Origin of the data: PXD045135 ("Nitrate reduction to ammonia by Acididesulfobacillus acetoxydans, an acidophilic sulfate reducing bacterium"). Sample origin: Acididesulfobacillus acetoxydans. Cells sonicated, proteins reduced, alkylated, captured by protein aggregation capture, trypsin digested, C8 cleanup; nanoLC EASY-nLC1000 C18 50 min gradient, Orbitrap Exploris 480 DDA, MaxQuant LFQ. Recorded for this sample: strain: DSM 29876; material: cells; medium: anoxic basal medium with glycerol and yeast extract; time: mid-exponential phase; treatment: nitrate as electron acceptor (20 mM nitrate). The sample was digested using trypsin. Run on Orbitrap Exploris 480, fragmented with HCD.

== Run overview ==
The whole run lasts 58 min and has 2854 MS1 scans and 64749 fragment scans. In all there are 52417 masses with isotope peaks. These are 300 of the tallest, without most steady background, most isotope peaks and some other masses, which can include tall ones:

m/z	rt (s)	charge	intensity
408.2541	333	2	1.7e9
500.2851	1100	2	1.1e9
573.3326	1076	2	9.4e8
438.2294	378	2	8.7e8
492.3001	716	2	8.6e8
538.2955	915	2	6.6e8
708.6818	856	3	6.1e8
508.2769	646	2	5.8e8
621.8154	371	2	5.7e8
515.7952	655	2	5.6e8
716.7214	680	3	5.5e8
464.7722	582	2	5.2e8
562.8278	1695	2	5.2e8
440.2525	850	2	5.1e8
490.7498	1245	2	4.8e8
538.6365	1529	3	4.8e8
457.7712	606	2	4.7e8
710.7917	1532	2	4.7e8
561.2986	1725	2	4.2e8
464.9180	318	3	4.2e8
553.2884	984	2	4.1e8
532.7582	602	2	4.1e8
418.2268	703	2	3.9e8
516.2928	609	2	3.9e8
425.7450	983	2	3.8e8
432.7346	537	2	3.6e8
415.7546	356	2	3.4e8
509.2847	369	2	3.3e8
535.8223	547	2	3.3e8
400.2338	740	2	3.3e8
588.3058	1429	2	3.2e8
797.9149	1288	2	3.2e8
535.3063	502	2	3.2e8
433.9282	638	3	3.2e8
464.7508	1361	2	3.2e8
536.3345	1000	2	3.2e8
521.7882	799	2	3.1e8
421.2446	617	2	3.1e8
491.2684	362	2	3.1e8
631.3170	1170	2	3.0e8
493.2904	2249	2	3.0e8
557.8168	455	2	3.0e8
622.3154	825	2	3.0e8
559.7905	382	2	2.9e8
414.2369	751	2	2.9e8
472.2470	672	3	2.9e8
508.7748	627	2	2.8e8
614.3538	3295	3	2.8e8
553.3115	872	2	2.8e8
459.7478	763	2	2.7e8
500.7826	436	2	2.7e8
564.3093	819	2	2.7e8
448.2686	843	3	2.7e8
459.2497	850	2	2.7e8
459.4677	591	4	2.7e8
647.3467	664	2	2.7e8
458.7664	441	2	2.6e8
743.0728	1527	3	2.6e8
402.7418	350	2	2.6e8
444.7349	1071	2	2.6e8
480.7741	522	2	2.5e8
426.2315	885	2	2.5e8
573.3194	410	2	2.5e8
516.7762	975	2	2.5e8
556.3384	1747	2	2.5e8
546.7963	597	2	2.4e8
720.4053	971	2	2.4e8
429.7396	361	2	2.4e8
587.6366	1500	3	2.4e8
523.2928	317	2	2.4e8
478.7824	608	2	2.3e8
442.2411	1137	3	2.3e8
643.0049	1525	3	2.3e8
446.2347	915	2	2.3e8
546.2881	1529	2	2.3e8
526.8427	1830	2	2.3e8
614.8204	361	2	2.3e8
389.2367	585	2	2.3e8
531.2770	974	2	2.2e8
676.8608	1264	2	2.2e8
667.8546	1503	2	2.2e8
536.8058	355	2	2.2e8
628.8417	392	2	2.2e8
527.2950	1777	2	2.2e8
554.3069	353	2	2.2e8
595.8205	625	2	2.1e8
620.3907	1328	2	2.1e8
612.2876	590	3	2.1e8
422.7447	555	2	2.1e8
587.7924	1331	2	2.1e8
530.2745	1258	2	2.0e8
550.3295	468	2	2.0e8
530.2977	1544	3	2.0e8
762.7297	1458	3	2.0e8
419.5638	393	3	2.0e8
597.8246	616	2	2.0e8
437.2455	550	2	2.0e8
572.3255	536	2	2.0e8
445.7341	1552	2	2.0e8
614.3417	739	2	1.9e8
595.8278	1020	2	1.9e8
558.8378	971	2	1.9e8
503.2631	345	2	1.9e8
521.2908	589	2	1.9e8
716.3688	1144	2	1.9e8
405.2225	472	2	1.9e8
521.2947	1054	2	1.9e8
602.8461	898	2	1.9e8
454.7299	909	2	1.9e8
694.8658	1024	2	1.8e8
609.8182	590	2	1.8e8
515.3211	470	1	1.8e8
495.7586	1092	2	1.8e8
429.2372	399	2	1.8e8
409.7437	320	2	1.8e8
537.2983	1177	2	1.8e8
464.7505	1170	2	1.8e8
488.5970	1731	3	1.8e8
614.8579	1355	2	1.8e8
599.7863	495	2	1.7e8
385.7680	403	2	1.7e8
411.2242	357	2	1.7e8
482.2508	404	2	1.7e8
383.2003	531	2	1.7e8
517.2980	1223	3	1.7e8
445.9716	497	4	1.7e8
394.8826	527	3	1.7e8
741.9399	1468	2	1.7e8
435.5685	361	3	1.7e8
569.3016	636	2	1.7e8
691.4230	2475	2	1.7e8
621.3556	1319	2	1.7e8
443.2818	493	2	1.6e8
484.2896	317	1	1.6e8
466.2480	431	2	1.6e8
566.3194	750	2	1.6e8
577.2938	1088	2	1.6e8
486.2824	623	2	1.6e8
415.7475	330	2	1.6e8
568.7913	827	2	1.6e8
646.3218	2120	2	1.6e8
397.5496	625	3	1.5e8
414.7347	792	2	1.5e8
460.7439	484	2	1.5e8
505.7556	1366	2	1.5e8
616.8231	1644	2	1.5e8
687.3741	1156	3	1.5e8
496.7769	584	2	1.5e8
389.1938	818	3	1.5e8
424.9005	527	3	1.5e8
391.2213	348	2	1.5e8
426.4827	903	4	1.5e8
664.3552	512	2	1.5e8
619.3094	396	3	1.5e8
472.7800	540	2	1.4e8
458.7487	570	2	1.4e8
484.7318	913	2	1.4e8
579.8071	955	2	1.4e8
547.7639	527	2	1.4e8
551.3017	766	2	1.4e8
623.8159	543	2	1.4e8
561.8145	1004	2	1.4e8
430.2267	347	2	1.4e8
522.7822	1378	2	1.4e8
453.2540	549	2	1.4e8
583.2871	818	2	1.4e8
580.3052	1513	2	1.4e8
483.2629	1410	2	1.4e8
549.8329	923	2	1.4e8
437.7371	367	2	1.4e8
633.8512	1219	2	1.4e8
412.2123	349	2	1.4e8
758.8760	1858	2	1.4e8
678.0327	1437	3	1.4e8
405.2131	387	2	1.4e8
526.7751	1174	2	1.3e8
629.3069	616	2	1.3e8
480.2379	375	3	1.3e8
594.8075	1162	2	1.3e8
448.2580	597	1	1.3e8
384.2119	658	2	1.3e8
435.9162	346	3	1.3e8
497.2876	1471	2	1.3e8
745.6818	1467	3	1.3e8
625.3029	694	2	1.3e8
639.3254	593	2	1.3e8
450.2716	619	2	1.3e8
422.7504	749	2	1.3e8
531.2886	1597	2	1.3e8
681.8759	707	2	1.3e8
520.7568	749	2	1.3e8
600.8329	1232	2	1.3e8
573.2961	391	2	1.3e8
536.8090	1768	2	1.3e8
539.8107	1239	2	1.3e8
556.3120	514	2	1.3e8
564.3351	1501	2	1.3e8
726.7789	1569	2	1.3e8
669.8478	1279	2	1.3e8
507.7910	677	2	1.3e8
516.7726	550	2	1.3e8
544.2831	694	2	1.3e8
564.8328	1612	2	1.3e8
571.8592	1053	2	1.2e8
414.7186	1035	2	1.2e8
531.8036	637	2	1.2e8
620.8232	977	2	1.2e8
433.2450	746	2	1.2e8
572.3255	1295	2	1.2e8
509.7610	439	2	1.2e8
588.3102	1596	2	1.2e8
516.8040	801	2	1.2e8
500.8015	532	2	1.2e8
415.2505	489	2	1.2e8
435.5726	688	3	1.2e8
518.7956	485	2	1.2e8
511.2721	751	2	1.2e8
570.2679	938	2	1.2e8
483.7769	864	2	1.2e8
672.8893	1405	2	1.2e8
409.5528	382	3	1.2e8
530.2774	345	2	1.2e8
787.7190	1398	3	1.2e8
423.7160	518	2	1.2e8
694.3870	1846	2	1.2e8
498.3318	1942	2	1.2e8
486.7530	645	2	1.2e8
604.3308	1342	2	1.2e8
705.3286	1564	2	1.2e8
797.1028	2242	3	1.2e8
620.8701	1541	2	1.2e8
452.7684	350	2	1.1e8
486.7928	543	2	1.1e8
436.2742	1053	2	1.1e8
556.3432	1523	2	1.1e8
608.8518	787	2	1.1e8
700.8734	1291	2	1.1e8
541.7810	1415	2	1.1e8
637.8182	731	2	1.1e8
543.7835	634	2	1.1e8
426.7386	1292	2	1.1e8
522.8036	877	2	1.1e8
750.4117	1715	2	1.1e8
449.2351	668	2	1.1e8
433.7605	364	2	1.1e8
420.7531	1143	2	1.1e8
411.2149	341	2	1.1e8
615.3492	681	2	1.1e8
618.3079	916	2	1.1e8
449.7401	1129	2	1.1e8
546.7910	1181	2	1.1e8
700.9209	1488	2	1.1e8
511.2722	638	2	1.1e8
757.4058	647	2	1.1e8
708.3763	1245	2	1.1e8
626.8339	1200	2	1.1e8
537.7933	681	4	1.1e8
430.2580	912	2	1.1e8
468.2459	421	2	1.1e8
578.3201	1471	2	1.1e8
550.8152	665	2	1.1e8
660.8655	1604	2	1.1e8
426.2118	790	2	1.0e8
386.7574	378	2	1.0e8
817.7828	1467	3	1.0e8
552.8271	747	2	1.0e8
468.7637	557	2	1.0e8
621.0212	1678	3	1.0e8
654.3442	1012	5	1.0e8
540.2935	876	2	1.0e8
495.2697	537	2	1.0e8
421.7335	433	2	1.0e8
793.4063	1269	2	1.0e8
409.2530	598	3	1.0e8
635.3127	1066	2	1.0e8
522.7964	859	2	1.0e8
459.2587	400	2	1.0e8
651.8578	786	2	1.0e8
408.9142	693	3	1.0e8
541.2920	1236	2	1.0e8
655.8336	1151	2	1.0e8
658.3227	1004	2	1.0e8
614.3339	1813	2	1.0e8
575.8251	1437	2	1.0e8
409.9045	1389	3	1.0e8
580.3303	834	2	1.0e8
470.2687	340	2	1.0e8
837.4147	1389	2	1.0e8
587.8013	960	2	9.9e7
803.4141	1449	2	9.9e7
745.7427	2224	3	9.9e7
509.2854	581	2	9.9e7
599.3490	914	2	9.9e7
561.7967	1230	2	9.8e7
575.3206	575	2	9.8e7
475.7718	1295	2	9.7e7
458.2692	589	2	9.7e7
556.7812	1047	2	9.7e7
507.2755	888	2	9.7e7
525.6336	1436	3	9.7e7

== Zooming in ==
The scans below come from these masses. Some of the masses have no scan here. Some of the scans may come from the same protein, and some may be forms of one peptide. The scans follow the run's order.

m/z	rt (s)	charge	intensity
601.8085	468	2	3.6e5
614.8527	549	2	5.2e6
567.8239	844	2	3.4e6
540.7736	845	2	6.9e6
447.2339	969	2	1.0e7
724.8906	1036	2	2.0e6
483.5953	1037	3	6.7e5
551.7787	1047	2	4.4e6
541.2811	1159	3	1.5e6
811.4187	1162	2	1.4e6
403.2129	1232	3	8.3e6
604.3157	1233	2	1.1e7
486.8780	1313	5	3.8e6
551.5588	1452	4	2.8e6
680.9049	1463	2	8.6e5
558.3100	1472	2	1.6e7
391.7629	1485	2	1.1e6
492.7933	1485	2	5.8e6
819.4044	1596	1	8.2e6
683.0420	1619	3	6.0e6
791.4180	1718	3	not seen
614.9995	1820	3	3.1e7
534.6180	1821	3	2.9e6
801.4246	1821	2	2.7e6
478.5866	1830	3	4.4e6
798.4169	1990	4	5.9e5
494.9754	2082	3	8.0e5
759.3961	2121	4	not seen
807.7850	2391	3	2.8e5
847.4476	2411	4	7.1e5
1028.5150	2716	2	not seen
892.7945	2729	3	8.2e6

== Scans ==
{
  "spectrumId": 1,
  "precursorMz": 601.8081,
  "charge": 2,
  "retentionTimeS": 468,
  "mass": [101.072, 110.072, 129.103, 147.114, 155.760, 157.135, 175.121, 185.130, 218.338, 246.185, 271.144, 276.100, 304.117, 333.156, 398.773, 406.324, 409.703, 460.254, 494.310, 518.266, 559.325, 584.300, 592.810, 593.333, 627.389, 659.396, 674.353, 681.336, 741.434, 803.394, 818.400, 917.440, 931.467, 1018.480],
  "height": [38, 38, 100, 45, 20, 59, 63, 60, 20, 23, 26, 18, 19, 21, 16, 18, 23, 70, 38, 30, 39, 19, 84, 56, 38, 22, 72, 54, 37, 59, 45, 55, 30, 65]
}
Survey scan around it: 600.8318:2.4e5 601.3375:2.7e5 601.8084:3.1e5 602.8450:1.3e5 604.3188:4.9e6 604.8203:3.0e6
Peptide: LATNEDVGNAAK - secure, 99%
Protein: Trimethylamine methyltransferase MttB (DEACI_1138, A0A8S0Y2B1)
Peak annotations: 129.103 y1-H2O, 147.114 y1, 157.135 a2, 185.130 b2, 271.144 int. VGN, 460.254 y5, 559.325 y6, 592.810 precursor-H2O²⁺, 674.353 y7, 803.394 y8, 917.440 y9, 1018.480 y10

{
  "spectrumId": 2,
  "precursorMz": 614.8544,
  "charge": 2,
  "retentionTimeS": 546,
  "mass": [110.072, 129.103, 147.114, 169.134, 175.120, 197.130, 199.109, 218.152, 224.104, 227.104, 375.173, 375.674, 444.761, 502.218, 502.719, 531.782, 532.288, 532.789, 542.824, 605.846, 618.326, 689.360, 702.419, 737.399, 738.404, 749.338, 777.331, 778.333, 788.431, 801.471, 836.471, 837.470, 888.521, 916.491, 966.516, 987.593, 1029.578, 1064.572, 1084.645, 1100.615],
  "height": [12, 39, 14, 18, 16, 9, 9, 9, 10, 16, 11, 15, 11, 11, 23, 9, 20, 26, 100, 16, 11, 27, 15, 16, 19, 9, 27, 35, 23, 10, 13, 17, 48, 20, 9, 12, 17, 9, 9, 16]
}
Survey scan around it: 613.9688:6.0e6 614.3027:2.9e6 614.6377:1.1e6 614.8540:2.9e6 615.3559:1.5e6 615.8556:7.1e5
Peptide: GSPVSVKENIAK - secure, 99%
Protein: Dinitrogenase iron-molybdenum cofactor (DEACI_4120, A0A8S0Y0M5)
Peak annotations: 129.103 y1-H2O, 147.114 y1, 218.152 y2, 224.104 b3-H2O, 444.761 y8²⁺, 532.789 b11-H2O²⁺, 542.824 y10²⁺, 605.846 precursor-H2O²⁺, 702.419 y6, 888.521 y8, 987.593 y9, 1064.572 b11-H2O, 1084.645 y10

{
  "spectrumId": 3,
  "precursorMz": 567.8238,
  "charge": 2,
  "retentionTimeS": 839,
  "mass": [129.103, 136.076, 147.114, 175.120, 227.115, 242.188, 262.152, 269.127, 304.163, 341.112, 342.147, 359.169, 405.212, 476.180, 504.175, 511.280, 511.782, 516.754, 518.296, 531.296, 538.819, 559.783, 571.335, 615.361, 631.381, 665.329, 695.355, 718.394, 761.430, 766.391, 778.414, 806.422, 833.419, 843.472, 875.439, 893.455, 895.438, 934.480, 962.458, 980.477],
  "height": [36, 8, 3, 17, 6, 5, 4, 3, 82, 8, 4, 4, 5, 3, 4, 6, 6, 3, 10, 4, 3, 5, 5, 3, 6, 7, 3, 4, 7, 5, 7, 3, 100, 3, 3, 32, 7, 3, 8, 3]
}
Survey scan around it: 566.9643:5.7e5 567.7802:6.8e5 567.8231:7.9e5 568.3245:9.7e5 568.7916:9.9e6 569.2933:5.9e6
Peptide: IKSGAFGPVMK - probable, 90%
Protein: CRISPR-associated protein Cmr1 (DEACI_0434, A0A8S0Y046)
Peak annotations: 129.103 y1-H2O, 147.114 y1, 242.188 b2, 511.280 y10²⁺, 511.782 y10²⁺ 13C, 531.296 y5, 806.422 y8, 875.439 y9-H2O, 893.455 y9
Probable co-eluting peptide: SRDIVFDER (2+, m/z 568.79): 175.120 y1, 304.163 y2, 359.169 b3, 665.329 y5, 718.394 b6, 778.414 y6, 833.419 b7, 962.458 b8

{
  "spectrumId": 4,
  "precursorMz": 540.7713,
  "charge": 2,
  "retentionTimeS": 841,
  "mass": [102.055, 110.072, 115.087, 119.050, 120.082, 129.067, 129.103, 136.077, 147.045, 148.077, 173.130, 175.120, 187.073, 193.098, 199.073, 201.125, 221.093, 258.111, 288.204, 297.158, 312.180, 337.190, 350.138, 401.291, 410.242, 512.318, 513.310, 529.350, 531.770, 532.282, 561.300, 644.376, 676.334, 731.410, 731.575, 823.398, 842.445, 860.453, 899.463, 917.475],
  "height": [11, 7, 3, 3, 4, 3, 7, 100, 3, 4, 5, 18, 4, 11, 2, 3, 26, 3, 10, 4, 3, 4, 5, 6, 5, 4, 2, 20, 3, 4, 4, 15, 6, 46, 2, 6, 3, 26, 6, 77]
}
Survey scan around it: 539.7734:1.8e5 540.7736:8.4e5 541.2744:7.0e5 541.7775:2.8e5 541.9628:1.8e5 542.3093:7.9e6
Peptide: YGESDQIIR - secure, 99%
Protein: CRISPR-associated protein Cmr1 (DEACI_0434, A0A8S0Y046)
Peak annotations: 102.055 imm E, 136.077 imm Y, 175.120 y1, 187.073 int. GE, 193.098 a2, 221.093 b2, 288.204 y2, 350.138 b3, 401.291 y3, 512.318 y4-NH3, 529.350 y4, 531.770 precursor-H2O²⁺, 644.376 y5, 731.410 y6, 842.445 y7-H2O, 860.453 y7, 899.463 y8-H2O, 917.475 y8

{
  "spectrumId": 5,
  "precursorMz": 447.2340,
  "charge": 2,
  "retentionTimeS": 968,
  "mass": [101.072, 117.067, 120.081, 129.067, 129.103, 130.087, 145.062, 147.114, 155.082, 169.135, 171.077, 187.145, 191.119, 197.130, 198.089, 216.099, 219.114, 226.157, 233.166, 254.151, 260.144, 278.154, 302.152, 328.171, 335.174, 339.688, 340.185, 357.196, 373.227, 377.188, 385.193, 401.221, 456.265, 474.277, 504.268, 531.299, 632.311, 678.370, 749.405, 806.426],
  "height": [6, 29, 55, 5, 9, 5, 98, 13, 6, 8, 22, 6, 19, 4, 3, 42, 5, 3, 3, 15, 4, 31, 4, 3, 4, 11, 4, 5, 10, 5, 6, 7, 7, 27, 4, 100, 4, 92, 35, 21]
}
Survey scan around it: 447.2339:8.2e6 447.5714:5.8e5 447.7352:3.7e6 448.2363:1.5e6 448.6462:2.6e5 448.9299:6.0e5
Relative to scan 3, this peptide measures about 241.18 Da lighter. Shared peaks include that scan's y1, y5 and y8.
Peptide: SGAFGPVMK - secure, 99%
Protein: CRISPR-associated protein Cmr1 (DEACI_0434, A0A8S0Y046)
Peak annotations: 101.072 int. GA-CO, 117.067 a2, 120.081 imm F, 129.067 int. GA, 129.103 y1-H2O, 130.087 y1-NH3, 145.062 b2, 147.114 y1, 155.082 int. GP, 169.135 int. PV-CO, 191.119 int. AF-CO, 197.130 int. PV, 198.089 b3-H2O, 216.099 b3, 219.114 int. AF, 254.151 int. GPV, 260.144 y2-H2O, 278.154 y2, 302.152 int. FGP, 328.171 int. PVM, 339.688 y6²⁺, 385.193 int. GPVM, 401.221 int. FGPV, 456.265 y4-H2O, 474.277 y4, 531.299 y5, 678.370 y6, 749.405 y7, 806.426 y8

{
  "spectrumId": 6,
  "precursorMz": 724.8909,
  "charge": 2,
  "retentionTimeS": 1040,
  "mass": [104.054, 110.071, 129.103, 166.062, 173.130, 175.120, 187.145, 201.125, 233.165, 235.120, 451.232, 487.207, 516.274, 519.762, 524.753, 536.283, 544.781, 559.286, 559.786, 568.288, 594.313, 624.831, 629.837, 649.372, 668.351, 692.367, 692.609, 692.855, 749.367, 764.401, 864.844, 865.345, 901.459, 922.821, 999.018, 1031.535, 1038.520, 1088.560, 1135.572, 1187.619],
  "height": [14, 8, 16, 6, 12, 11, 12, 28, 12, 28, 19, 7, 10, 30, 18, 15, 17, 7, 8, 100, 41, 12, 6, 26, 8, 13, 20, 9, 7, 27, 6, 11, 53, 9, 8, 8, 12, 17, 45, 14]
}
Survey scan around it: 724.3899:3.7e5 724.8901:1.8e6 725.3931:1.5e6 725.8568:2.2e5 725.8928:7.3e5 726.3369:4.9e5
Peptide: SLLPHHDLPTYR - secure, 99%
Protein: CRISPR-associated protein Cmr1 (DEACI_0434, A0A8S0Y046)
Peak annotations: 110.071 imm H, 173.130 a2, 175.120 y1, 201.125 b2, 235.120 int. PH, 451.232 y7²⁺, 487.207 int. PHHD, 519.762 y8²⁺, 536.283 y4, 559.286 y9-H2O²⁺, 559.786 y9-H2O²⁺ 13C, 568.288 y9²⁺, 624.831 y10²⁺, 649.372 y5, 764.401 y6, 901.459 y7, 1038.520 y8, 1135.572 y9

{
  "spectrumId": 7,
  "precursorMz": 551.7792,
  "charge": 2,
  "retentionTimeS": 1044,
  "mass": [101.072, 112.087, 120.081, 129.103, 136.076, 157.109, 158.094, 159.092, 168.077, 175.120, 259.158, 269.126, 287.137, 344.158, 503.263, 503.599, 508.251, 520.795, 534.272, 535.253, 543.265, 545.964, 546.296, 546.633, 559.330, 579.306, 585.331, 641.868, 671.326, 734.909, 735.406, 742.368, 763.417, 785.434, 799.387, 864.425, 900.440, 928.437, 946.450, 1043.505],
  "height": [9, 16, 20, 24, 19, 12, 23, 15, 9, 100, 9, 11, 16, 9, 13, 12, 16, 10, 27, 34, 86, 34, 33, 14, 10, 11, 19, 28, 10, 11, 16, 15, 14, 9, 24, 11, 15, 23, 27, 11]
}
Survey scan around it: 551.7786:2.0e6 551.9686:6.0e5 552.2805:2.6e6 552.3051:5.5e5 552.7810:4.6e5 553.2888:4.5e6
Peptide: RFQFYGER - secure, 99%
Protein: Putative competence-damage inducible protein (cinA, A0A8S0XCI5)
Peak annotations: 101.072 imm Q, 112.087 imm R-NH3, 120.081 imm F, 136.076 imm Y, 157.109 y1-H2O, 158.094 y1-NH3, 175.120 y1, 287.137 y2-NH3, 344.158 y3-NH3, 543.265 precursor-NH3²⁺, 579.306 b4, 671.326 y5, 742.368 b5, 799.387 b6, 900.440 a7, 928.437 b7, 946.450 y7

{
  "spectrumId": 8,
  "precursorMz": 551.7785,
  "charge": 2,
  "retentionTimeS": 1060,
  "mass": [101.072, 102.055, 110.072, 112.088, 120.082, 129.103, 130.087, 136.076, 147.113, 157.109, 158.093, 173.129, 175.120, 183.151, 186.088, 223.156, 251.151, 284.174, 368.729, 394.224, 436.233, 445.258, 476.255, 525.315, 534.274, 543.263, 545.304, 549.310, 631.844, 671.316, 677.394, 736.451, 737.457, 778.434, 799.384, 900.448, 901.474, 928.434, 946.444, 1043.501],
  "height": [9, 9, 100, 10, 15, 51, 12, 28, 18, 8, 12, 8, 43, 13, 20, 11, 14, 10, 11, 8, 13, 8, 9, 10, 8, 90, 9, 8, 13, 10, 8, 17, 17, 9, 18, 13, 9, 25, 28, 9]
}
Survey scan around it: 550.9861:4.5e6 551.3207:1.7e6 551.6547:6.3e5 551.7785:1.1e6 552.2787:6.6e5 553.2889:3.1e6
Same precursor as scan 7 and at about the same time. Shared peaks include that scan's b6, b7, y1, y5 and y7.
Peptide: RFQFYGER - secure, 99%
Protein: Putative competence-damage inducible protein (cinA, A0A8S0XCI5)
Peak annotations: 101.072 imm Q, 102.055 imm E, 112.088 imm R-NH3, 120.082 imm F, 136.076 imm Y, 157.109 y1-H2O, 158.093 y1-NH3, 175.120 y1, 543.263 precursor-NH3²⁺, 671.316 y5, 799.384 b6, 928.434 b7, 946.444 y7

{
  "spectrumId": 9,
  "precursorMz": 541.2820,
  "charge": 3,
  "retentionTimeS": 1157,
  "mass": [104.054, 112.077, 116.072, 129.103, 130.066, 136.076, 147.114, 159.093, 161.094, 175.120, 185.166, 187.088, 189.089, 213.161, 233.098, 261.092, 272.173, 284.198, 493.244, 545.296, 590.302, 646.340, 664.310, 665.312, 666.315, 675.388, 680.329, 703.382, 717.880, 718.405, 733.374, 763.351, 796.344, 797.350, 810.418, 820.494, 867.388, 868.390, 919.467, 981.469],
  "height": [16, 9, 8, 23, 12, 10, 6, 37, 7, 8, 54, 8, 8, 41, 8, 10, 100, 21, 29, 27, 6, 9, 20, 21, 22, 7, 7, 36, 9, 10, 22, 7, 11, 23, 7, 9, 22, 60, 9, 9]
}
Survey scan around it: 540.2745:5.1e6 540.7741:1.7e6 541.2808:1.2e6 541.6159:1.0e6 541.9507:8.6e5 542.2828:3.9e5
Peptide: KGYSGPIWSTPETAK - secure, 99%
Protein: Ribonuclease TTHA0252 (DEACI_2522, A0A8S0WGF7)
Peak annotations: 129.103 y1-H2O, 136.076 imm Y, 147.114 y1, 159.093 imm W, 493.244 b5, 545.296 y5, 590.302 b6, 646.340 y6, 675.388 a7, 703.382 b7, 733.374 y7, 919.467 y8

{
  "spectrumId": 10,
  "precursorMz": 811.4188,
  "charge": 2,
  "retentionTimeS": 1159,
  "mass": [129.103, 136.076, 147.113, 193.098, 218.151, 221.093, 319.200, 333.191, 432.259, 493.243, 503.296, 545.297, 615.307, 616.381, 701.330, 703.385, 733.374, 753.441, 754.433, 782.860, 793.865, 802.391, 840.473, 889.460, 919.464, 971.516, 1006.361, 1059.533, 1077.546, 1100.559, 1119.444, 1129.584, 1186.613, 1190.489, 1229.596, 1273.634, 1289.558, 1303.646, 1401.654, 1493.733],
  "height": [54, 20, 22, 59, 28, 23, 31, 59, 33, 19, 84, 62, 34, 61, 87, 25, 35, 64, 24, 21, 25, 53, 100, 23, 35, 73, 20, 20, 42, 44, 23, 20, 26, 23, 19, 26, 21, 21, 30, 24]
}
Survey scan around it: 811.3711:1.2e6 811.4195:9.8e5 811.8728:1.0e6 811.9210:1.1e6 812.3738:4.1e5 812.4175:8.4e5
The same neutral mass as scan 9, in a different charge state and at about the same time. The peaks in common include that scan's b5, b7, y1, y5, y7 and y8.
Peptide: KGYSGPIWSTPETAK - secure, 99%
Protein: Ribonuclease TTHA0252 (DEACI_2522, A0A8S0WGF7)
Peak annotations: 129.103 y1-H2O, 136.076 imm Y, 147.113 y1, 218.151 y2, 319.200 y3, 493.243 b5, 545.297 y5, 703.385 b7, 733.374 y7, 889.460 b8, 919.464 y8, 1059.533 b10-H2O, 1077.546 b10, 1129.584 y10, 1186.613 y11, 1273.634 y12, 1303.646 b12, 1493.733 y14
Probable co-eluting peptide: GYGDEEMSHLAVASR (2+, m/z 811.37): 221.093 b2, 333.191 y3, 432.259 y4, 503.296 y5, 616.381 y6, 753.441 y7, 840.473 y8, 971.516 y9, 1006.361 b9, 1100.559 y10, 1119.444 b10, 1190.489 b11, 1229.596 y11, 1289.558 b12, 1401.654 y13

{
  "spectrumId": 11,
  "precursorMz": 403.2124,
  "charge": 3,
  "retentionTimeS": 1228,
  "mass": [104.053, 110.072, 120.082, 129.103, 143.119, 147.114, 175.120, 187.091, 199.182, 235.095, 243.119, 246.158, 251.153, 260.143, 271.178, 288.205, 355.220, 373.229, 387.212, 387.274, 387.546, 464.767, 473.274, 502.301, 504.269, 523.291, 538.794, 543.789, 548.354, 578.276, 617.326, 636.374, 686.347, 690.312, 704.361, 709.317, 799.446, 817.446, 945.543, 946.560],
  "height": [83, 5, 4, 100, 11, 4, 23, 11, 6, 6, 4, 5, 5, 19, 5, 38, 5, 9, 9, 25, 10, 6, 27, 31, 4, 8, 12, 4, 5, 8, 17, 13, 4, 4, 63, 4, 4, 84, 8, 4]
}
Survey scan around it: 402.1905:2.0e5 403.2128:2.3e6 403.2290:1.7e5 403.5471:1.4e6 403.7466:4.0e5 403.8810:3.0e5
Peptide: MMKISDDVLR - secure, 99%
Protein: Small ribosomal subunit protein bS6 (rpsF, A0A8S0X354)
Peak annotations: 104.053 imm M, 175.120 y1, 187.091 b3-H2O²⁺, 235.095 a2, 260.143 int. MK, 271.178 y2-NH3, 288.205 y2, 373.229 int. MKI, 387.274 y3, 473.274 y8²⁺, 502.301 y4, 504.269 b4, 538.794 y9²⁺, 617.326 y5, 686.347 y6-H2O, 704.361 y6, 817.446 y7, 945.543 y8

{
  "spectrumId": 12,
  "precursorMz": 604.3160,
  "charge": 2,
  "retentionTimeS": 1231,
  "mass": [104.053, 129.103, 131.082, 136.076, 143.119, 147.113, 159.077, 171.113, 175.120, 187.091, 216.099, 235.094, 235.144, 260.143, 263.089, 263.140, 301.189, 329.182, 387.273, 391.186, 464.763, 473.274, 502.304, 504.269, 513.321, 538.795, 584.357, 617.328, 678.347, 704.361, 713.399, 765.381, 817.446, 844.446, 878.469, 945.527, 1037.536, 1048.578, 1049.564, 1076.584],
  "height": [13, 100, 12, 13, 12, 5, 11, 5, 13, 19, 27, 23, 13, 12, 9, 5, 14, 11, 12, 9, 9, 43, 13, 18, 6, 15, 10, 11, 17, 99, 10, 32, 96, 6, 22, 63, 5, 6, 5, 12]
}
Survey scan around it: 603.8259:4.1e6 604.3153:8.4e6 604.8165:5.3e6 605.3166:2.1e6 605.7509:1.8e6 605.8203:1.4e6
Same neutral mass as scan 11, at another charge and at about the same time. The peaks in common include that scan's y1, y3, y4, y5, y6, y7, y8²⁺ and y9²⁺.
Peptide: MMKISDDVLR - secure, 99%
Protein: Small ribosomal subunit protein bS6 (rpsF, A0A8S0X354)
Peak annotations: 104.053 imm M, 175.120 y1, 235.094 a2, 260.143 int. MK, 263.089 b2, 387.273 y3, 391.186 b3, 464.763 y8-NH3²⁺, 473.274 y8²⁺, 502.304 y4, 504.269 b4, 538.795 y9²⁺, 617.328 y5, 704.361 y6, 817.446 y7, 1076.584 y9
Probable co-eluting peptide: SAGLISPAEYAK (2+, m/z 603.83): 147.113 y1, 159.077 b2, 216.099 b3, 329.182 b4, 678.347 y6, 765.381 y7, 878.469 y8, 1048.578 y10

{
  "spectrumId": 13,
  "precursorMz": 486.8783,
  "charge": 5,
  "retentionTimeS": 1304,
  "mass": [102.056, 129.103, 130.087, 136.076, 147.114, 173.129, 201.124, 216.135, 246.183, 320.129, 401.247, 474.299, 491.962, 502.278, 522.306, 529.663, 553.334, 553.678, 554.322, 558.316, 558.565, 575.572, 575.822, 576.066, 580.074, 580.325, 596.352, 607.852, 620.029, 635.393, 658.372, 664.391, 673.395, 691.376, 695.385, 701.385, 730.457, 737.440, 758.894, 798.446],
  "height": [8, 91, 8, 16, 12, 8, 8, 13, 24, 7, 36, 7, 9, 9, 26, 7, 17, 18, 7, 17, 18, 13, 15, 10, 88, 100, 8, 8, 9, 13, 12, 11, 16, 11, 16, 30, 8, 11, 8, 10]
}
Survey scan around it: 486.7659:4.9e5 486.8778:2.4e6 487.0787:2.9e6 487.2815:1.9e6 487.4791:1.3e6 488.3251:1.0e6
Peptide: unassigned

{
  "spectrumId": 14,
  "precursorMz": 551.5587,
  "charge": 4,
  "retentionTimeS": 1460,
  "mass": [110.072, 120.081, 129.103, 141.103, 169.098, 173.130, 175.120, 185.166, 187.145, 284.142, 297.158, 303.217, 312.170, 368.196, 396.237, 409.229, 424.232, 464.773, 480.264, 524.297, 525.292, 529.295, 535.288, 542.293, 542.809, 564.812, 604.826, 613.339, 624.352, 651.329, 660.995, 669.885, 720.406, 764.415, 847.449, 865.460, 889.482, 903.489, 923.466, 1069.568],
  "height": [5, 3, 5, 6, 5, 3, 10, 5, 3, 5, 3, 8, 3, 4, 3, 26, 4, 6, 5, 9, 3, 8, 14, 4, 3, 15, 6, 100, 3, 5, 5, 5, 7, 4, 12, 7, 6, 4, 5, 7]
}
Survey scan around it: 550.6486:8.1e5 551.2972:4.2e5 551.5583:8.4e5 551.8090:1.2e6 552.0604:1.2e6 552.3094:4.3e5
Peptide: none found

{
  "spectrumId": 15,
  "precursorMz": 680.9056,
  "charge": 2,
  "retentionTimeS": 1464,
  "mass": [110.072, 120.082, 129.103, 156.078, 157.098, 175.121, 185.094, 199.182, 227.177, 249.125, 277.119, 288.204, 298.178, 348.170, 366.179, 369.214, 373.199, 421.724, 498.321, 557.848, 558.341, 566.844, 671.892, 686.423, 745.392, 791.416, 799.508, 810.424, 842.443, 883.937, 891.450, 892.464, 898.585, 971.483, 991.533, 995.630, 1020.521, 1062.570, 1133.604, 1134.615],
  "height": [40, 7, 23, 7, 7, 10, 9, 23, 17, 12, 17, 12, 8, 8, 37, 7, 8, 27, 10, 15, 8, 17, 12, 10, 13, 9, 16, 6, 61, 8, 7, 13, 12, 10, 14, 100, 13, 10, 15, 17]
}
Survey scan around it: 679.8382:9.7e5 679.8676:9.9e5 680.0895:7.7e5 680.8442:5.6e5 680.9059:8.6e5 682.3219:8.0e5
Peptide: IDHPVIEAIVVR - secure, 99%
Protein: Uncharacterized protein (DEACI_4150, A0A8S0Y0N5)
Peak annotations: 110.072 imm H, 175.121 y1, 348.170 b3-H2O, 366.179 b3, 498.321 y9²⁺, 557.848 y10-H2O²⁺, 558.341 y10-NH3²⁺, 566.844 y10²⁺, 671.892 precursor-H2O²⁺, 686.423 y6, 799.508 y7, 898.585 y8, 995.630 y9

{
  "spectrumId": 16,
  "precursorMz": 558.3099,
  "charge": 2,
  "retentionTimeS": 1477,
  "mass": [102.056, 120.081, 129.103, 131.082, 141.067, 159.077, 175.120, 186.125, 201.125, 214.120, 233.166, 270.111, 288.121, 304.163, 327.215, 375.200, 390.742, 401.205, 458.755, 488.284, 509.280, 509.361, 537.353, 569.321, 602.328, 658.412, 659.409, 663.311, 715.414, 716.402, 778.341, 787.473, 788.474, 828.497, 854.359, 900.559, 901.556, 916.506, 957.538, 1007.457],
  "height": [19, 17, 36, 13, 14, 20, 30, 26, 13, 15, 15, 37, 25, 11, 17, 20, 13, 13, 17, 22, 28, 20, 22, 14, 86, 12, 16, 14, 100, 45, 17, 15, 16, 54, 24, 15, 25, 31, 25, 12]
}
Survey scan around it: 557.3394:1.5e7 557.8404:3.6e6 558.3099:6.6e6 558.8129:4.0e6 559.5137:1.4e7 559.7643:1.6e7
Peptide: ASELLNLAER - secure, 99%
Protein: CRISPR-associated protein Cmr1 (DEACI_0434, A0A8S0Y046)
Peak annotations: 102.056 imm E, 131.082 a2, 141.067 b2-H2O, 159.077 b2, 175.120 y1, 270.111 b3-H2O, 288.121 b3, 304.163 y2, 375.200 y3, 401.205 b4, 488.284 y4, 602.328 y5, 715.414 y6, 828.497 y7, 957.538 y8

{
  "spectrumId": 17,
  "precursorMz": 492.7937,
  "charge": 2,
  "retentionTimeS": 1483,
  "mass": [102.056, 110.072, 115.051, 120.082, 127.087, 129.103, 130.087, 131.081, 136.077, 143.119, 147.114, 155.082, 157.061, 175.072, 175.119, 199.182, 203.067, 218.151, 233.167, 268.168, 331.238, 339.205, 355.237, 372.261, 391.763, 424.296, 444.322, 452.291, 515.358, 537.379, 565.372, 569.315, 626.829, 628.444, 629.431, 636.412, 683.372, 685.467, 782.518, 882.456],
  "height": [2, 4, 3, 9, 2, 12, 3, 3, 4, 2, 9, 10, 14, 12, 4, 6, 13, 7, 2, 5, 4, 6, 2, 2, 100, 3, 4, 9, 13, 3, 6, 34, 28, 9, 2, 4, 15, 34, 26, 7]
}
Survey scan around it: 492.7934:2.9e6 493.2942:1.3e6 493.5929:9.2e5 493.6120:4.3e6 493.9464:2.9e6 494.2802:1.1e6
Peptide: SDPGLALLAK - secure, 99%
Protein: Putative competence-damage inducible protein (cinA, A0A8S0XCI5)
Peak annotations: 127.087 int. PG-CO, 129.103 y1-H2O, 130.087 y1-NH3, 147.114 y1, 155.082 int. PG, 175.072 a2, 203.067 b2, 218.151 y2, 268.168 int. PGL, 331.238 y3, 339.205 int. PGLA, 355.237 int. GLAL, 391.763 y8²⁺, 444.322 y4, 452.291 int. PGLAL, 515.358 y5, 565.372 int. PGLALL, 628.444 y6, 685.467 y7, 782.518 y8

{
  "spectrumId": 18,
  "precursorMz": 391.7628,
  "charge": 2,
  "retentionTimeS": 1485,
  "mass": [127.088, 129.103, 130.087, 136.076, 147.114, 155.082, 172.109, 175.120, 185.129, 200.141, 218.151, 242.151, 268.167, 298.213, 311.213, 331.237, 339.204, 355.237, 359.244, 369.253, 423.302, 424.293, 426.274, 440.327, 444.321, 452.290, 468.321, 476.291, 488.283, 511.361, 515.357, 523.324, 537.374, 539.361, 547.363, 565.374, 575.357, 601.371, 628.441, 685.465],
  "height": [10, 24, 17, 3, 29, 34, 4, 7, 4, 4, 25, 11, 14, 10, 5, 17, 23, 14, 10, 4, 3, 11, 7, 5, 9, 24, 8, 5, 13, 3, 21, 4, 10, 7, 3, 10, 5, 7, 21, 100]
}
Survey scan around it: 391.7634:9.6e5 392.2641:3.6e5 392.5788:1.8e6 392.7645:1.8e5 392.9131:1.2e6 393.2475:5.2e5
Relative to scan 17, this peptide measures about 202.06 Da lighter. The two peak together, so the shorter may have broken off the longer in the ion source. Shared peaks include scan 17's y1, y2, y3, y4, y5, y6 and y7.
Peptide: PGLALLAK - secure, 99%
Protein: Putative competence-damage inducible protein (cinA, A0A8S0XCI5)
Peak annotations: 127.088 a2, 129.103 y1-H2O, 130.087 y1-NH3, 147.114 y1, 155.082 b2, 185.129 int. LA, 200.141 y2-H2O, 218.151 y2, 242.151 int. GLA, 268.167 b3, 298.213 int. LAL, 331.237 y3, 339.204 b4, 355.237 int. GLAL, 369.253 int. ALLA, 424.293 a5, 444.321 y4, 452.290 b5, 515.357 y5, 547.363 b6-H2O, 565.374 b6, 628.441 y6, 685.465 y7

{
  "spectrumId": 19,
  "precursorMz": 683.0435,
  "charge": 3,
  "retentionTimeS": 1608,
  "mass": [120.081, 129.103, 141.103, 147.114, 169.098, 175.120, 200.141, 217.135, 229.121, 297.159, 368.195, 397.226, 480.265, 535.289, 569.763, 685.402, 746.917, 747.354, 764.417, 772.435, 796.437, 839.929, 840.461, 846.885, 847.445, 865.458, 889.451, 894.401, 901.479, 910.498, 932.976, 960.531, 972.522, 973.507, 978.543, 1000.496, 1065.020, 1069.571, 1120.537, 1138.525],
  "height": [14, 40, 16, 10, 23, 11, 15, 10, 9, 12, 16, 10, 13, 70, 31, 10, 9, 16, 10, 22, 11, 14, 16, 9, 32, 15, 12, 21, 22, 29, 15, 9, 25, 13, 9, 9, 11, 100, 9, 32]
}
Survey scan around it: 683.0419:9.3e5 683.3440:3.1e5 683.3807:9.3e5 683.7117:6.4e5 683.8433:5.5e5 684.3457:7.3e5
Peptide: APAQPWLTIPAESGVRPEK - secure, 98%
Protein: Ribonuclease TTHA0252 (DEACI_2522, A0A8S0WGF7)
Peak annotations: 129.103 y1-H2O, 141.103 a2, 147.114 y1, 169.098 b2, 297.159 int. PAQ, 368.195 b4, 397.226 int. PWL, 535.289 y10²⁺, 685.402 y6, 764.417 b7, 772.435 y7, 840.461 y15²⁺, 847.445 b8-H2O, 865.458 b8, 901.479 y8, 960.531 b9-H2O, 972.522 y9, 978.543 b9, 1069.571 y10

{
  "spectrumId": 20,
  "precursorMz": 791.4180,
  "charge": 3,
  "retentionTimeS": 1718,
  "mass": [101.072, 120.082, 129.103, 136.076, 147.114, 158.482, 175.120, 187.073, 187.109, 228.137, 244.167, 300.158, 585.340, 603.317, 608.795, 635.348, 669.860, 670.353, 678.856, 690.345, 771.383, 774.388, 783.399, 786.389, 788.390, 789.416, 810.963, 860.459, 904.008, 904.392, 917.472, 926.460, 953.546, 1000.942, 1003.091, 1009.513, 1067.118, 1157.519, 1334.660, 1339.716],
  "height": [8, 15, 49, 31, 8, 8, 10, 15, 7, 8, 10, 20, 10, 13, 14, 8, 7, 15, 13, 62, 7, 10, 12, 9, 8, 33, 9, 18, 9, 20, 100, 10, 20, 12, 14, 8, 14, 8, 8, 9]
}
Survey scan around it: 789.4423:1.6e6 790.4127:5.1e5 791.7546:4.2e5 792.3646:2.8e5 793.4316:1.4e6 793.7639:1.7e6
Peptide: EGLLGVKQESLDSVGAVSEEVAR - secure, 99%
Protein: Putative competence-damage inducible protein (cinA, A0A8S0XCI5)
Peak annotations: 101.072 imm Q, 175.120 y1, 187.073 b2, 187.109 int. SV, 228.137 int. VGA, 300.158 b3, 603.317 y5, 635.348 b12²⁺, 669.860 b13-H2O²⁺, 670.353 b13-NH3²⁺, 678.856 b13²⁺, 690.345 y6, 774.388 y15²⁺, 789.416 y7, 860.459 y8, 917.472 y9

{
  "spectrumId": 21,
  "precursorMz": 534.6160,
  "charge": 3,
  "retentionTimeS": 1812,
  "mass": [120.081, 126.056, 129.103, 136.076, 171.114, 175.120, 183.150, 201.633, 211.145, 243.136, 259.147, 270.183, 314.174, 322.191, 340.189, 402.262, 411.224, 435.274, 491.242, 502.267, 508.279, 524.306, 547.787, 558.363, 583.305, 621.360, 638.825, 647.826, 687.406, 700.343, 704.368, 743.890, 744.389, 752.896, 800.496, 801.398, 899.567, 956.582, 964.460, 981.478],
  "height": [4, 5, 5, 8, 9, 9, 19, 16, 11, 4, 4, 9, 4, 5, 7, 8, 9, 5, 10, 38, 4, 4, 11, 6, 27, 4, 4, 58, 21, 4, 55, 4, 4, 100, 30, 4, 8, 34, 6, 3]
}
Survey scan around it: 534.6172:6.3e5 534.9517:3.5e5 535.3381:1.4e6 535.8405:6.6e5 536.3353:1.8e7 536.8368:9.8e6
Peptide: PPLEAIYTAEDARR - secure, 99%
Protein: Ribonuclease TTHA0252 (DEACI_2522, A0A8S0WGF7)
Peak annotations: 136.076 imm Y, 175.120 y1, 183.150 int. PL-CO, 201.633 y3²⁺, 211.145 int. PL, 243.136 int. LE, 259.147 y4²⁺, 314.174 int. LEA, 340.189 int. PLE, 402.262 y3, 411.224 int. PLEA, 491.242 y8²⁺, 502.267 y13³⁺, 508.279 b5, 547.787 y9²⁺, 583.305 y10²⁺, 621.360 b6, 638.825 y11-H2O²⁺, 647.826 y11²⁺, 700.343 y6-NH3, 704.368 y12²⁺, 743.890 y13-H2O²⁺, 744.389 y13-NH3²⁺, 752.896 y13²⁺, 801.398 y7-NH3, 964.460 y8-NH3, 981.478 y8

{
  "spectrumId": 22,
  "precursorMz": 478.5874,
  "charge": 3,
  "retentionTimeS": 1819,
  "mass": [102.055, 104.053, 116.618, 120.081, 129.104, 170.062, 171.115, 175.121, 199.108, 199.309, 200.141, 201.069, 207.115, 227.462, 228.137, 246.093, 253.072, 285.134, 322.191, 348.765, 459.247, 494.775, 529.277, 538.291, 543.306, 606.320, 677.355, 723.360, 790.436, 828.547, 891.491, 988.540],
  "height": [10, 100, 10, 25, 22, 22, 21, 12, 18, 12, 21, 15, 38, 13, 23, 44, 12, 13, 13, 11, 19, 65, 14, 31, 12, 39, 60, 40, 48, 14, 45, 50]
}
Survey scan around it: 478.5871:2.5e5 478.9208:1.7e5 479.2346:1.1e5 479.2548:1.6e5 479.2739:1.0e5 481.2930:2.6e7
Peptide: MNLSPTLAFHFR - secure, 99%
Protein: Ribonuclease TTHA0252 (DEACI_2522, A0A8S0WGF7)
Peak annotations: 104.053 imm M, 120.081 imm F, 171.115 int. PT-CO, 175.121 y1, 199.108 int. PT, 200.141 int. NL-CO, 228.137 int. NL, 246.093 b2, 285.134 int. FH, 322.191 y2, 459.247 y3, 494.775 y8²⁺, 529.277 y9-H2O²⁺, 538.291 y9²⁺, 606.320 y4, 677.355 y5, 790.436 y6, 891.491 y7, 988.540 y8

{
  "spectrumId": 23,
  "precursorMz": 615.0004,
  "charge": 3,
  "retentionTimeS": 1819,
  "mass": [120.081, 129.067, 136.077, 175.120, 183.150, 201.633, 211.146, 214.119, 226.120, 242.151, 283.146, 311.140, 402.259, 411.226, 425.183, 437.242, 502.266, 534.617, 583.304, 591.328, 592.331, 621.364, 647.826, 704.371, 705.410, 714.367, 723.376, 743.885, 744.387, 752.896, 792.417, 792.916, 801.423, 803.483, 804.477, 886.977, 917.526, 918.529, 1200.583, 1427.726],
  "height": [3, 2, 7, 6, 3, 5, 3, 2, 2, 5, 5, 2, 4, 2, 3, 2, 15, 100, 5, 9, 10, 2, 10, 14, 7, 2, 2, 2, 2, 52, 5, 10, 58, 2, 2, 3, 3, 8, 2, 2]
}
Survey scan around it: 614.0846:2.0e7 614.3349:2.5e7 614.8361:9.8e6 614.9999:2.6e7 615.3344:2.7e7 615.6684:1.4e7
Against scan 21, this peptide measures about 241.15 Da heavier. The two peak together, so the shorter may have broken off the longer in the ion source. Shared peaks include that scan's y1, y3, y3²⁺, y10²⁺, y11²⁺, y12²⁺ and y13²⁺.
Peptide: AGLPPLEAIYTAEDARR - secure, 99%
Protein: Ribonuclease TTHA0252 (DEACI_2522, A0A8S0WGF7)
Peak annotations: 129.067 b2, 136.077 imm Y, 175.120 y1, 183.150 int. LP-CO, 201.633 y3²⁺, 211.146 int. LP, 242.151 b3, 402.259 y3, 411.226 int. PLEA, 437.242 int. PPLE, 534.617 y14³⁺, 583.304 y10²⁺, 621.364 int. PPLEAI, 647.826 y11²⁺, 704.371 y12²⁺, 743.885 y13-H2O²⁺, 744.387 y13-NH3²⁺, 752.896 y13²⁺, 792.417 y14-H2O²⁺, 792.916 y14-NH3²⁺, 801.423 y14²⁺

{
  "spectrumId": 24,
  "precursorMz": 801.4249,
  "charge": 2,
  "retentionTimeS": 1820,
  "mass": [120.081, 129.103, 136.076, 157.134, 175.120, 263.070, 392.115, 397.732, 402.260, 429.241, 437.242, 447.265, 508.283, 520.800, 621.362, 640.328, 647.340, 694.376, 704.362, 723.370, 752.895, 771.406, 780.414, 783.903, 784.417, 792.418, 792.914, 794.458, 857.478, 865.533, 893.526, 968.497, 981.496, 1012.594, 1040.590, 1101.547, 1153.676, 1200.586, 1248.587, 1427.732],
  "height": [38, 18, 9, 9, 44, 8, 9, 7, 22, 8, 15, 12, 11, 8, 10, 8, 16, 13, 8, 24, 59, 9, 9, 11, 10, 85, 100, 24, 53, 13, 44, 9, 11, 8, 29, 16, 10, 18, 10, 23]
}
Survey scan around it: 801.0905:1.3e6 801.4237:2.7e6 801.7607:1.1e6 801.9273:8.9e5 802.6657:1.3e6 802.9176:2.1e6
The same neutral mass as scan 21, at another charge and at about the same time. Recurring here: that scan's b5, b6, y1, y3, y8, y12²⁺ and y13²⁺.
Peptide: PPLEAIYTAEDARR - secure, 99%
Protein: Ribonuclease TTHA0252 (DEACI_2522, A0A8S0WGF7)
Peak annotations: 136.076 imm Y, 175.120 y1, 402.260 y3, 437.242 b4, 508.283 b5, 621.362 b6, 704.362 y12²⁺, 752.895 y13²⁺, 784.417 b7, 792.418 precursor-H2O²⁺, 792.914 precursor-NH3²⁺, 981.496 y8, 1200.586 b11, 1427.732 b13

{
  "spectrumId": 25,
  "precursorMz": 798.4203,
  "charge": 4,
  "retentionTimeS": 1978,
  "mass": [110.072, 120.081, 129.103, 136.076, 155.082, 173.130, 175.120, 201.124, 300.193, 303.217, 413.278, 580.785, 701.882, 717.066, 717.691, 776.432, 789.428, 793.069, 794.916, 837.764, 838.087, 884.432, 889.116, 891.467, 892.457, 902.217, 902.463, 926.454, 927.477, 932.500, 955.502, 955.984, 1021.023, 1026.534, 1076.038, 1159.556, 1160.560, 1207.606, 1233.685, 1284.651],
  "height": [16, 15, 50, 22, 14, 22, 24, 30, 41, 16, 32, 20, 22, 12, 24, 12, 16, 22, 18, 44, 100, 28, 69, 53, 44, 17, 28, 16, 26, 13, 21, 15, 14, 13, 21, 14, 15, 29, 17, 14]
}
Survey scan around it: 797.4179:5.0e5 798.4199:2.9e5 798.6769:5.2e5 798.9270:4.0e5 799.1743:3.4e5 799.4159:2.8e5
Peptide: TVVILPGPPFEMQPMFENHVRPELEKR - probable, 90%
Protein: Putative competence-damage inducible protein (cinA, A0A8S0XCI5)
Peak annotations: 110.072 imm H, 120.081 imm F, 173.130 a2, 175.120 y1, 201.124 b2, 300.193 b3, 303.217 y2, 413.278 b4, 837.764 y20³⁺, 889.116 y22³⁺, 891.467 y14²⁺, 955.502 y15²⁺, 1021.023 y16²⁺, 1207.606 y19²⁺, 1284.651 y21²⁺

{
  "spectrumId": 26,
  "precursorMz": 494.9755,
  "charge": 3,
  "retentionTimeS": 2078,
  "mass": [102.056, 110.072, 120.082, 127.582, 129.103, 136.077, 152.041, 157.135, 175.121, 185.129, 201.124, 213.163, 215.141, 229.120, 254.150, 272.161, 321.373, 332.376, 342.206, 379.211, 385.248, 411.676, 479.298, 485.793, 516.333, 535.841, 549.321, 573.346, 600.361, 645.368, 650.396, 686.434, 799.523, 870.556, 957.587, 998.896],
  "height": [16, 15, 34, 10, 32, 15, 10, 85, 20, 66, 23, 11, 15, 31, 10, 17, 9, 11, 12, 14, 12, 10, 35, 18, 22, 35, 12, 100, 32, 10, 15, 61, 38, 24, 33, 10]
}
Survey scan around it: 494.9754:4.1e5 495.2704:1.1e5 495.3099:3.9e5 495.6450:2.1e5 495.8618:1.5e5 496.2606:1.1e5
Peptide: ALVELSALLGGVGKR - secure, 99%
Protein: CRISPR-associated protein Cmr1 (DEACI_0434, A0A8S0Y046)
Peak annotations: 102.056 imm E, 157.135 a2, 175.121 y1, 185.129 b2, 201.124 int. LS, 229.120 int. VE, 254.150 int. LSA-H2O, 272.161 int. LSA, 342.206 int. LVE, 385.248 int. LSAL, 479.298 y10²⁺, 516.333 y5, 535.841 y11²⁺, 573.346 y6, 600.361 y12²⁺, 686.434 y7, 799.523 y8, 870.556 y9, 957.587 y10

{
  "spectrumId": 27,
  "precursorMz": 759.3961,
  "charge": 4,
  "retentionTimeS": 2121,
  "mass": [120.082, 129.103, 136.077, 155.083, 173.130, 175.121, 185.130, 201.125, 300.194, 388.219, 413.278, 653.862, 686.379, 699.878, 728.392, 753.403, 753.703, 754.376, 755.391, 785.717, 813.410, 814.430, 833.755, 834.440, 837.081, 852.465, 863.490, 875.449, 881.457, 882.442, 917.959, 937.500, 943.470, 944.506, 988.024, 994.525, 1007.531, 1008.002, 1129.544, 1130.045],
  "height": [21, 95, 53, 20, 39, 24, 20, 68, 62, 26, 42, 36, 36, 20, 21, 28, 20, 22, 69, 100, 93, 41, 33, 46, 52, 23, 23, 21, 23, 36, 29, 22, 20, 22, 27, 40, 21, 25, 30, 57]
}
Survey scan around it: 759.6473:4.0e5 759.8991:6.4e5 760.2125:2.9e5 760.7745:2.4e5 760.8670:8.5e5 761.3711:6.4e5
Against scan 25, the neutral mass is about 156.10 Da lighter. Shared peaks include scan 25's b2, b3 and b4. Moved by the same mass, divided by the ion's charge: that scan's y14²⁺ to 813.410 (y13²⁺ here), y19²⁺ to 1129.544 (y18²⁺ here), y20³⁺ to 785.717 (y19³⁺ here), y22³⁺ to 837.081 (y21³⁺ here).
Peptide: TVVILPGPPFEMQPMFENHVRPELEK - probable, 90%
Protein: Putative competence-damage inducible protein (cinA, A0A8S0XCI5)
Peak annotations: 120.082 imm F, 129.103 y1-H2O, 173.130 a2, 201.125 b2, 300.194 b3, 413.278 b4, 785.717 y19³⁺, 813.410 y13²⁺, 837.081 y21³⁺, 1129.544 y18²⁺, 1130.045 y18²⁺ 13C

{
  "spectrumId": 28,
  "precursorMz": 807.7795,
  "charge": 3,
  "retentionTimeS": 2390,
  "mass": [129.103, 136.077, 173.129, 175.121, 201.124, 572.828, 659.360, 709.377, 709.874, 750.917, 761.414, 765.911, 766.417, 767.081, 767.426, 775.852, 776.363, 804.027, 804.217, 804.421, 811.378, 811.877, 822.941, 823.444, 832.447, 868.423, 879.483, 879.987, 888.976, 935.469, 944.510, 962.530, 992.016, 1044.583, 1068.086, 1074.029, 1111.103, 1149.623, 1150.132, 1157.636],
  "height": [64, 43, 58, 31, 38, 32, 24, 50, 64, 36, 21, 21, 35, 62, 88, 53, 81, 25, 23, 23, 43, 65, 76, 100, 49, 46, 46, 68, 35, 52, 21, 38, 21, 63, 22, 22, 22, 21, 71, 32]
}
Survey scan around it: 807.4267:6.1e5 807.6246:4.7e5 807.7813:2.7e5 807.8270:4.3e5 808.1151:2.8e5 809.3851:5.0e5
Peptide: TVSPLFLYGAGSALPELRAPSFK - probable, 90%
Protein: CRISPR-associated protein Cmr1 (DEACI_0434, A0A8S0Y046)
Peak annotations: 129.103 y1-H2O, 136.077 imm Y, 173.129 a2, 201.124 b2, 750.917 y15²⁺, 823.444 y16-H2O²⁺, 832.447 y16²⁺, 879.987 y17-H2O²⁺, 888.976 y17²⁺, 962.530 y18²⁺, 1044.583 y9, 1111.103 y21²⁺

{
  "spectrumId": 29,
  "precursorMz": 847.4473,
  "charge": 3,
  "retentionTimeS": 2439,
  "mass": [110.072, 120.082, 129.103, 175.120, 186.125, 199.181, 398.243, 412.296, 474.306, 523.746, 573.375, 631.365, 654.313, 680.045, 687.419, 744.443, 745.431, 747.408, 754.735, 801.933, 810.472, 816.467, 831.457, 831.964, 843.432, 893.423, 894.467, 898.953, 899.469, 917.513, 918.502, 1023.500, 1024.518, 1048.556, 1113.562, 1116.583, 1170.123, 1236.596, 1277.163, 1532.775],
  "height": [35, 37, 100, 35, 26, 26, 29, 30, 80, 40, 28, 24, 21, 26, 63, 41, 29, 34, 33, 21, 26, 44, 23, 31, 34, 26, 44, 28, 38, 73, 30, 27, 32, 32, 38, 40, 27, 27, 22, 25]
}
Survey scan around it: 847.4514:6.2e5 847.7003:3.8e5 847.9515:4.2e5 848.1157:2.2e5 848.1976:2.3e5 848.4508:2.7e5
Peptide: FGKNALIPELGETFEFSSGEVIR - probable, 90%
Protein: Ribonuclease TTHA0252 (DEACI_2522, A0A8S0WGF7)
Peak annotations: 120.082 imm F, 175.120 y1, 631.365 b6, 744.443 b7, 747.408 y7, 894.467 y8, 898.953 y16²⁺, 1023.500 y9

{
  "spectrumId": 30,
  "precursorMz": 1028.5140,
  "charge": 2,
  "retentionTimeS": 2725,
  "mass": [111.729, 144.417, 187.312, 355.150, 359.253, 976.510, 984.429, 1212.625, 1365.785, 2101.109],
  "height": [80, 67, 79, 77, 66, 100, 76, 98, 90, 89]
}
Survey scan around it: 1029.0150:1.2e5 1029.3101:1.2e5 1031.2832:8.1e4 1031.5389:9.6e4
Peptide: unidentified

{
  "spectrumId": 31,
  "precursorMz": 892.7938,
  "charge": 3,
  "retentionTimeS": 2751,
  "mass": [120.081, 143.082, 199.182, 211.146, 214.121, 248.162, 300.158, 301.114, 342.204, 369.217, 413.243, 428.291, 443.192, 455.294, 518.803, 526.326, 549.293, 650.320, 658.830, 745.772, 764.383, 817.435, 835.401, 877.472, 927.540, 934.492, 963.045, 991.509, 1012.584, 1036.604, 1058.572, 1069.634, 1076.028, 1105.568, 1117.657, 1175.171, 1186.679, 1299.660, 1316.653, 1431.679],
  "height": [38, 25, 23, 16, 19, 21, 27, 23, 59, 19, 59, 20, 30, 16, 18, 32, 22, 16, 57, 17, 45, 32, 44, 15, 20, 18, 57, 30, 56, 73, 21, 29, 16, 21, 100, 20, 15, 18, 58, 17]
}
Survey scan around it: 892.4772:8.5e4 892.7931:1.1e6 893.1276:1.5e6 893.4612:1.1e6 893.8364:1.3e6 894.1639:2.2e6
Peptide: LIDLAPSIAGFFDPNNGGLSQTAETK - probable, 90%
Protein: Uncharacterized protein (DEACI_0266, A0A8S0X2Z7)
Peak annotations: 120.081 imm F, 199.182 a2, 248.162 y2, 300.158 int. DLA, 342.204 b3, 369.217 int. LAPS, 413.243 int. IDLA, 455.294 b4, 526.326 b5, 549.293 y5, 650.320 y13-NH3²⁺, 658.830 y13²⁺, 764.383 y7, 877.472 y8, 934.492 y9, 991.509 y10, 1076.028 y21²⁺, 1316.653 y13, 1431.679 y14
Probable co-eluting peptide: AAANDPIVANIQAQLKQIGMNVQLR (3+, m/z 892.83): 143.082 b2, 214.121 b3, 443.192 b5, 817.435 y7, 1186.679 y10

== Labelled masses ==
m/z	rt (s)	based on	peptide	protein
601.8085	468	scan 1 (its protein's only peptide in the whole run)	LATNEDVGNAAK	Trimethylamine methyltransferase MttB (A0A8S0Y2B1) (rests on one peptide)
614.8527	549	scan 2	GSPVSVKENIAK	Dinitrogenase iron-molybdenum cofactor (A0A8S0Y0M5)
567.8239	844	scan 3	IKSGAFGPVMK	CRISPR-associated protein Cmr1 (A0A8S0Y046)
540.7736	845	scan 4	YGESDQIIR	CRISPR-associated protein Cmr1 (A0A8S0Y046)
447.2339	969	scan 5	SGAFGPVMK	CRISPR-associated protein Cmr1 (A0A8S0Y046)
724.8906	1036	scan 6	SLLPHHDLPTYR	CRISPR-associated protein Cmr1 (A0A8S0Y046)
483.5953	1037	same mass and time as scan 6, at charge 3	SLLPHHDLPTYR	CRISPR-associated protein Cmr1 (A0A8S0Y046)
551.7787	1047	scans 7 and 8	RFQFYGER	cinA
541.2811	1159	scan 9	KGYSGPIWSTPETAK	Ribonuclease TTHA0252 (A0A8S0WGF7)
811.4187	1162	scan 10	KGYSGPIWSTPETAK	Ribonuclease TTHA0252 (A0A8S0WGF7)
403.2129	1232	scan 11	MMKISDDVLR	rpsF
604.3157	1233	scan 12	MMKISDDVLR	rpsF
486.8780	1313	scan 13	unknown	-
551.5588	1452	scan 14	unknown	-
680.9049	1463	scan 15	IDHPVIEAIVVR	Uncharacterized protein (A0A8S0Y0N5)
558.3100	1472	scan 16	ASELLNLAER	CRISPR-associated protein Cmr1 (A0A8S0Y046)
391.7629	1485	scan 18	PGLALLAK	cinA
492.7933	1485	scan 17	SDPGLALLAK	cinA
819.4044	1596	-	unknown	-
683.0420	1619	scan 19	APAQPWLTIPAESGVRPEK	Ribonuclease TTHA0252 (A0A8S0WGF7)
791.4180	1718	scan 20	EGLLGVKQESLDSVGAVSEEVAR	cinA
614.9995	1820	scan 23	AGLPPLEAIYTAEDARR	Ribonuclease TTHA0252 (A0A8S0WGF7)
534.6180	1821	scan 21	PPLEAIYTAEDARR	Ribonuclease TTHA0252 (A0A8S0WGF7)
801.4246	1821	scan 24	PPLEAIYTAEDARR	Ribonuclease TTHA0252 (A0A8S0WGF7)
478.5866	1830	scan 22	MNLSPTLAFHFR	Ribonuclease TTHA0252 (A0A8S0WGF7)
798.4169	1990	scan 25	TVVILPGPPFEMQPMFENHVRPELEKR	cinA
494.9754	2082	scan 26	ALVELSALLGGVGKR	CRISPR-associated protein Cmr1 (A0A8S0Y046)
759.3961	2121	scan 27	TVVILPGPPFEMQPMFENHVRPELEK	cinA
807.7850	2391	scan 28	TVSPLFLYGAGSALPELRAPSFK	CRISPR-associated protein Cmr1 (A0A8S0Y046)
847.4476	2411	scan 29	FGKNALIPELGETFEFSSGEVIR	Ribonuclease TTHA0252 (A0A8S0WGF7)
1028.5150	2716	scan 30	unknown	-
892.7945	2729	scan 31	LIDLAPSIAGFFDPNNGGLSQTAETK	Uncharacterized protein (A0A8S0X2Z7)

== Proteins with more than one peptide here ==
- Scans 3, 4, 5, 6, 16, 26 and 28: 7 peptides of CRISPR-associated protein Cmr1 (DEACI_0434, A0A8S0Y046). These scans cover residues 10-32, 75-97, 132-146, 163-172 and 191-199 of its 303 residues.
- Scans 7, 8, 17, 18, 20, 25 and 27: 6 peptides of Putative competence-damage inducible protein (cinA, A0A8S0XCI5). These scans cover residues 145-171, 205-214, 312-334 and 384-391 of its 420 residues.
- Scans 9, 10, 19, 21, 22, 23, 24 and 29: 6 peptides of Ribonuclease TTHA0252 (DEACI_2522, A0A8S0WGF7). These scans cover residues 76-90, 117-133, 147-158, 447-469 and 471-489 of its 568 residues.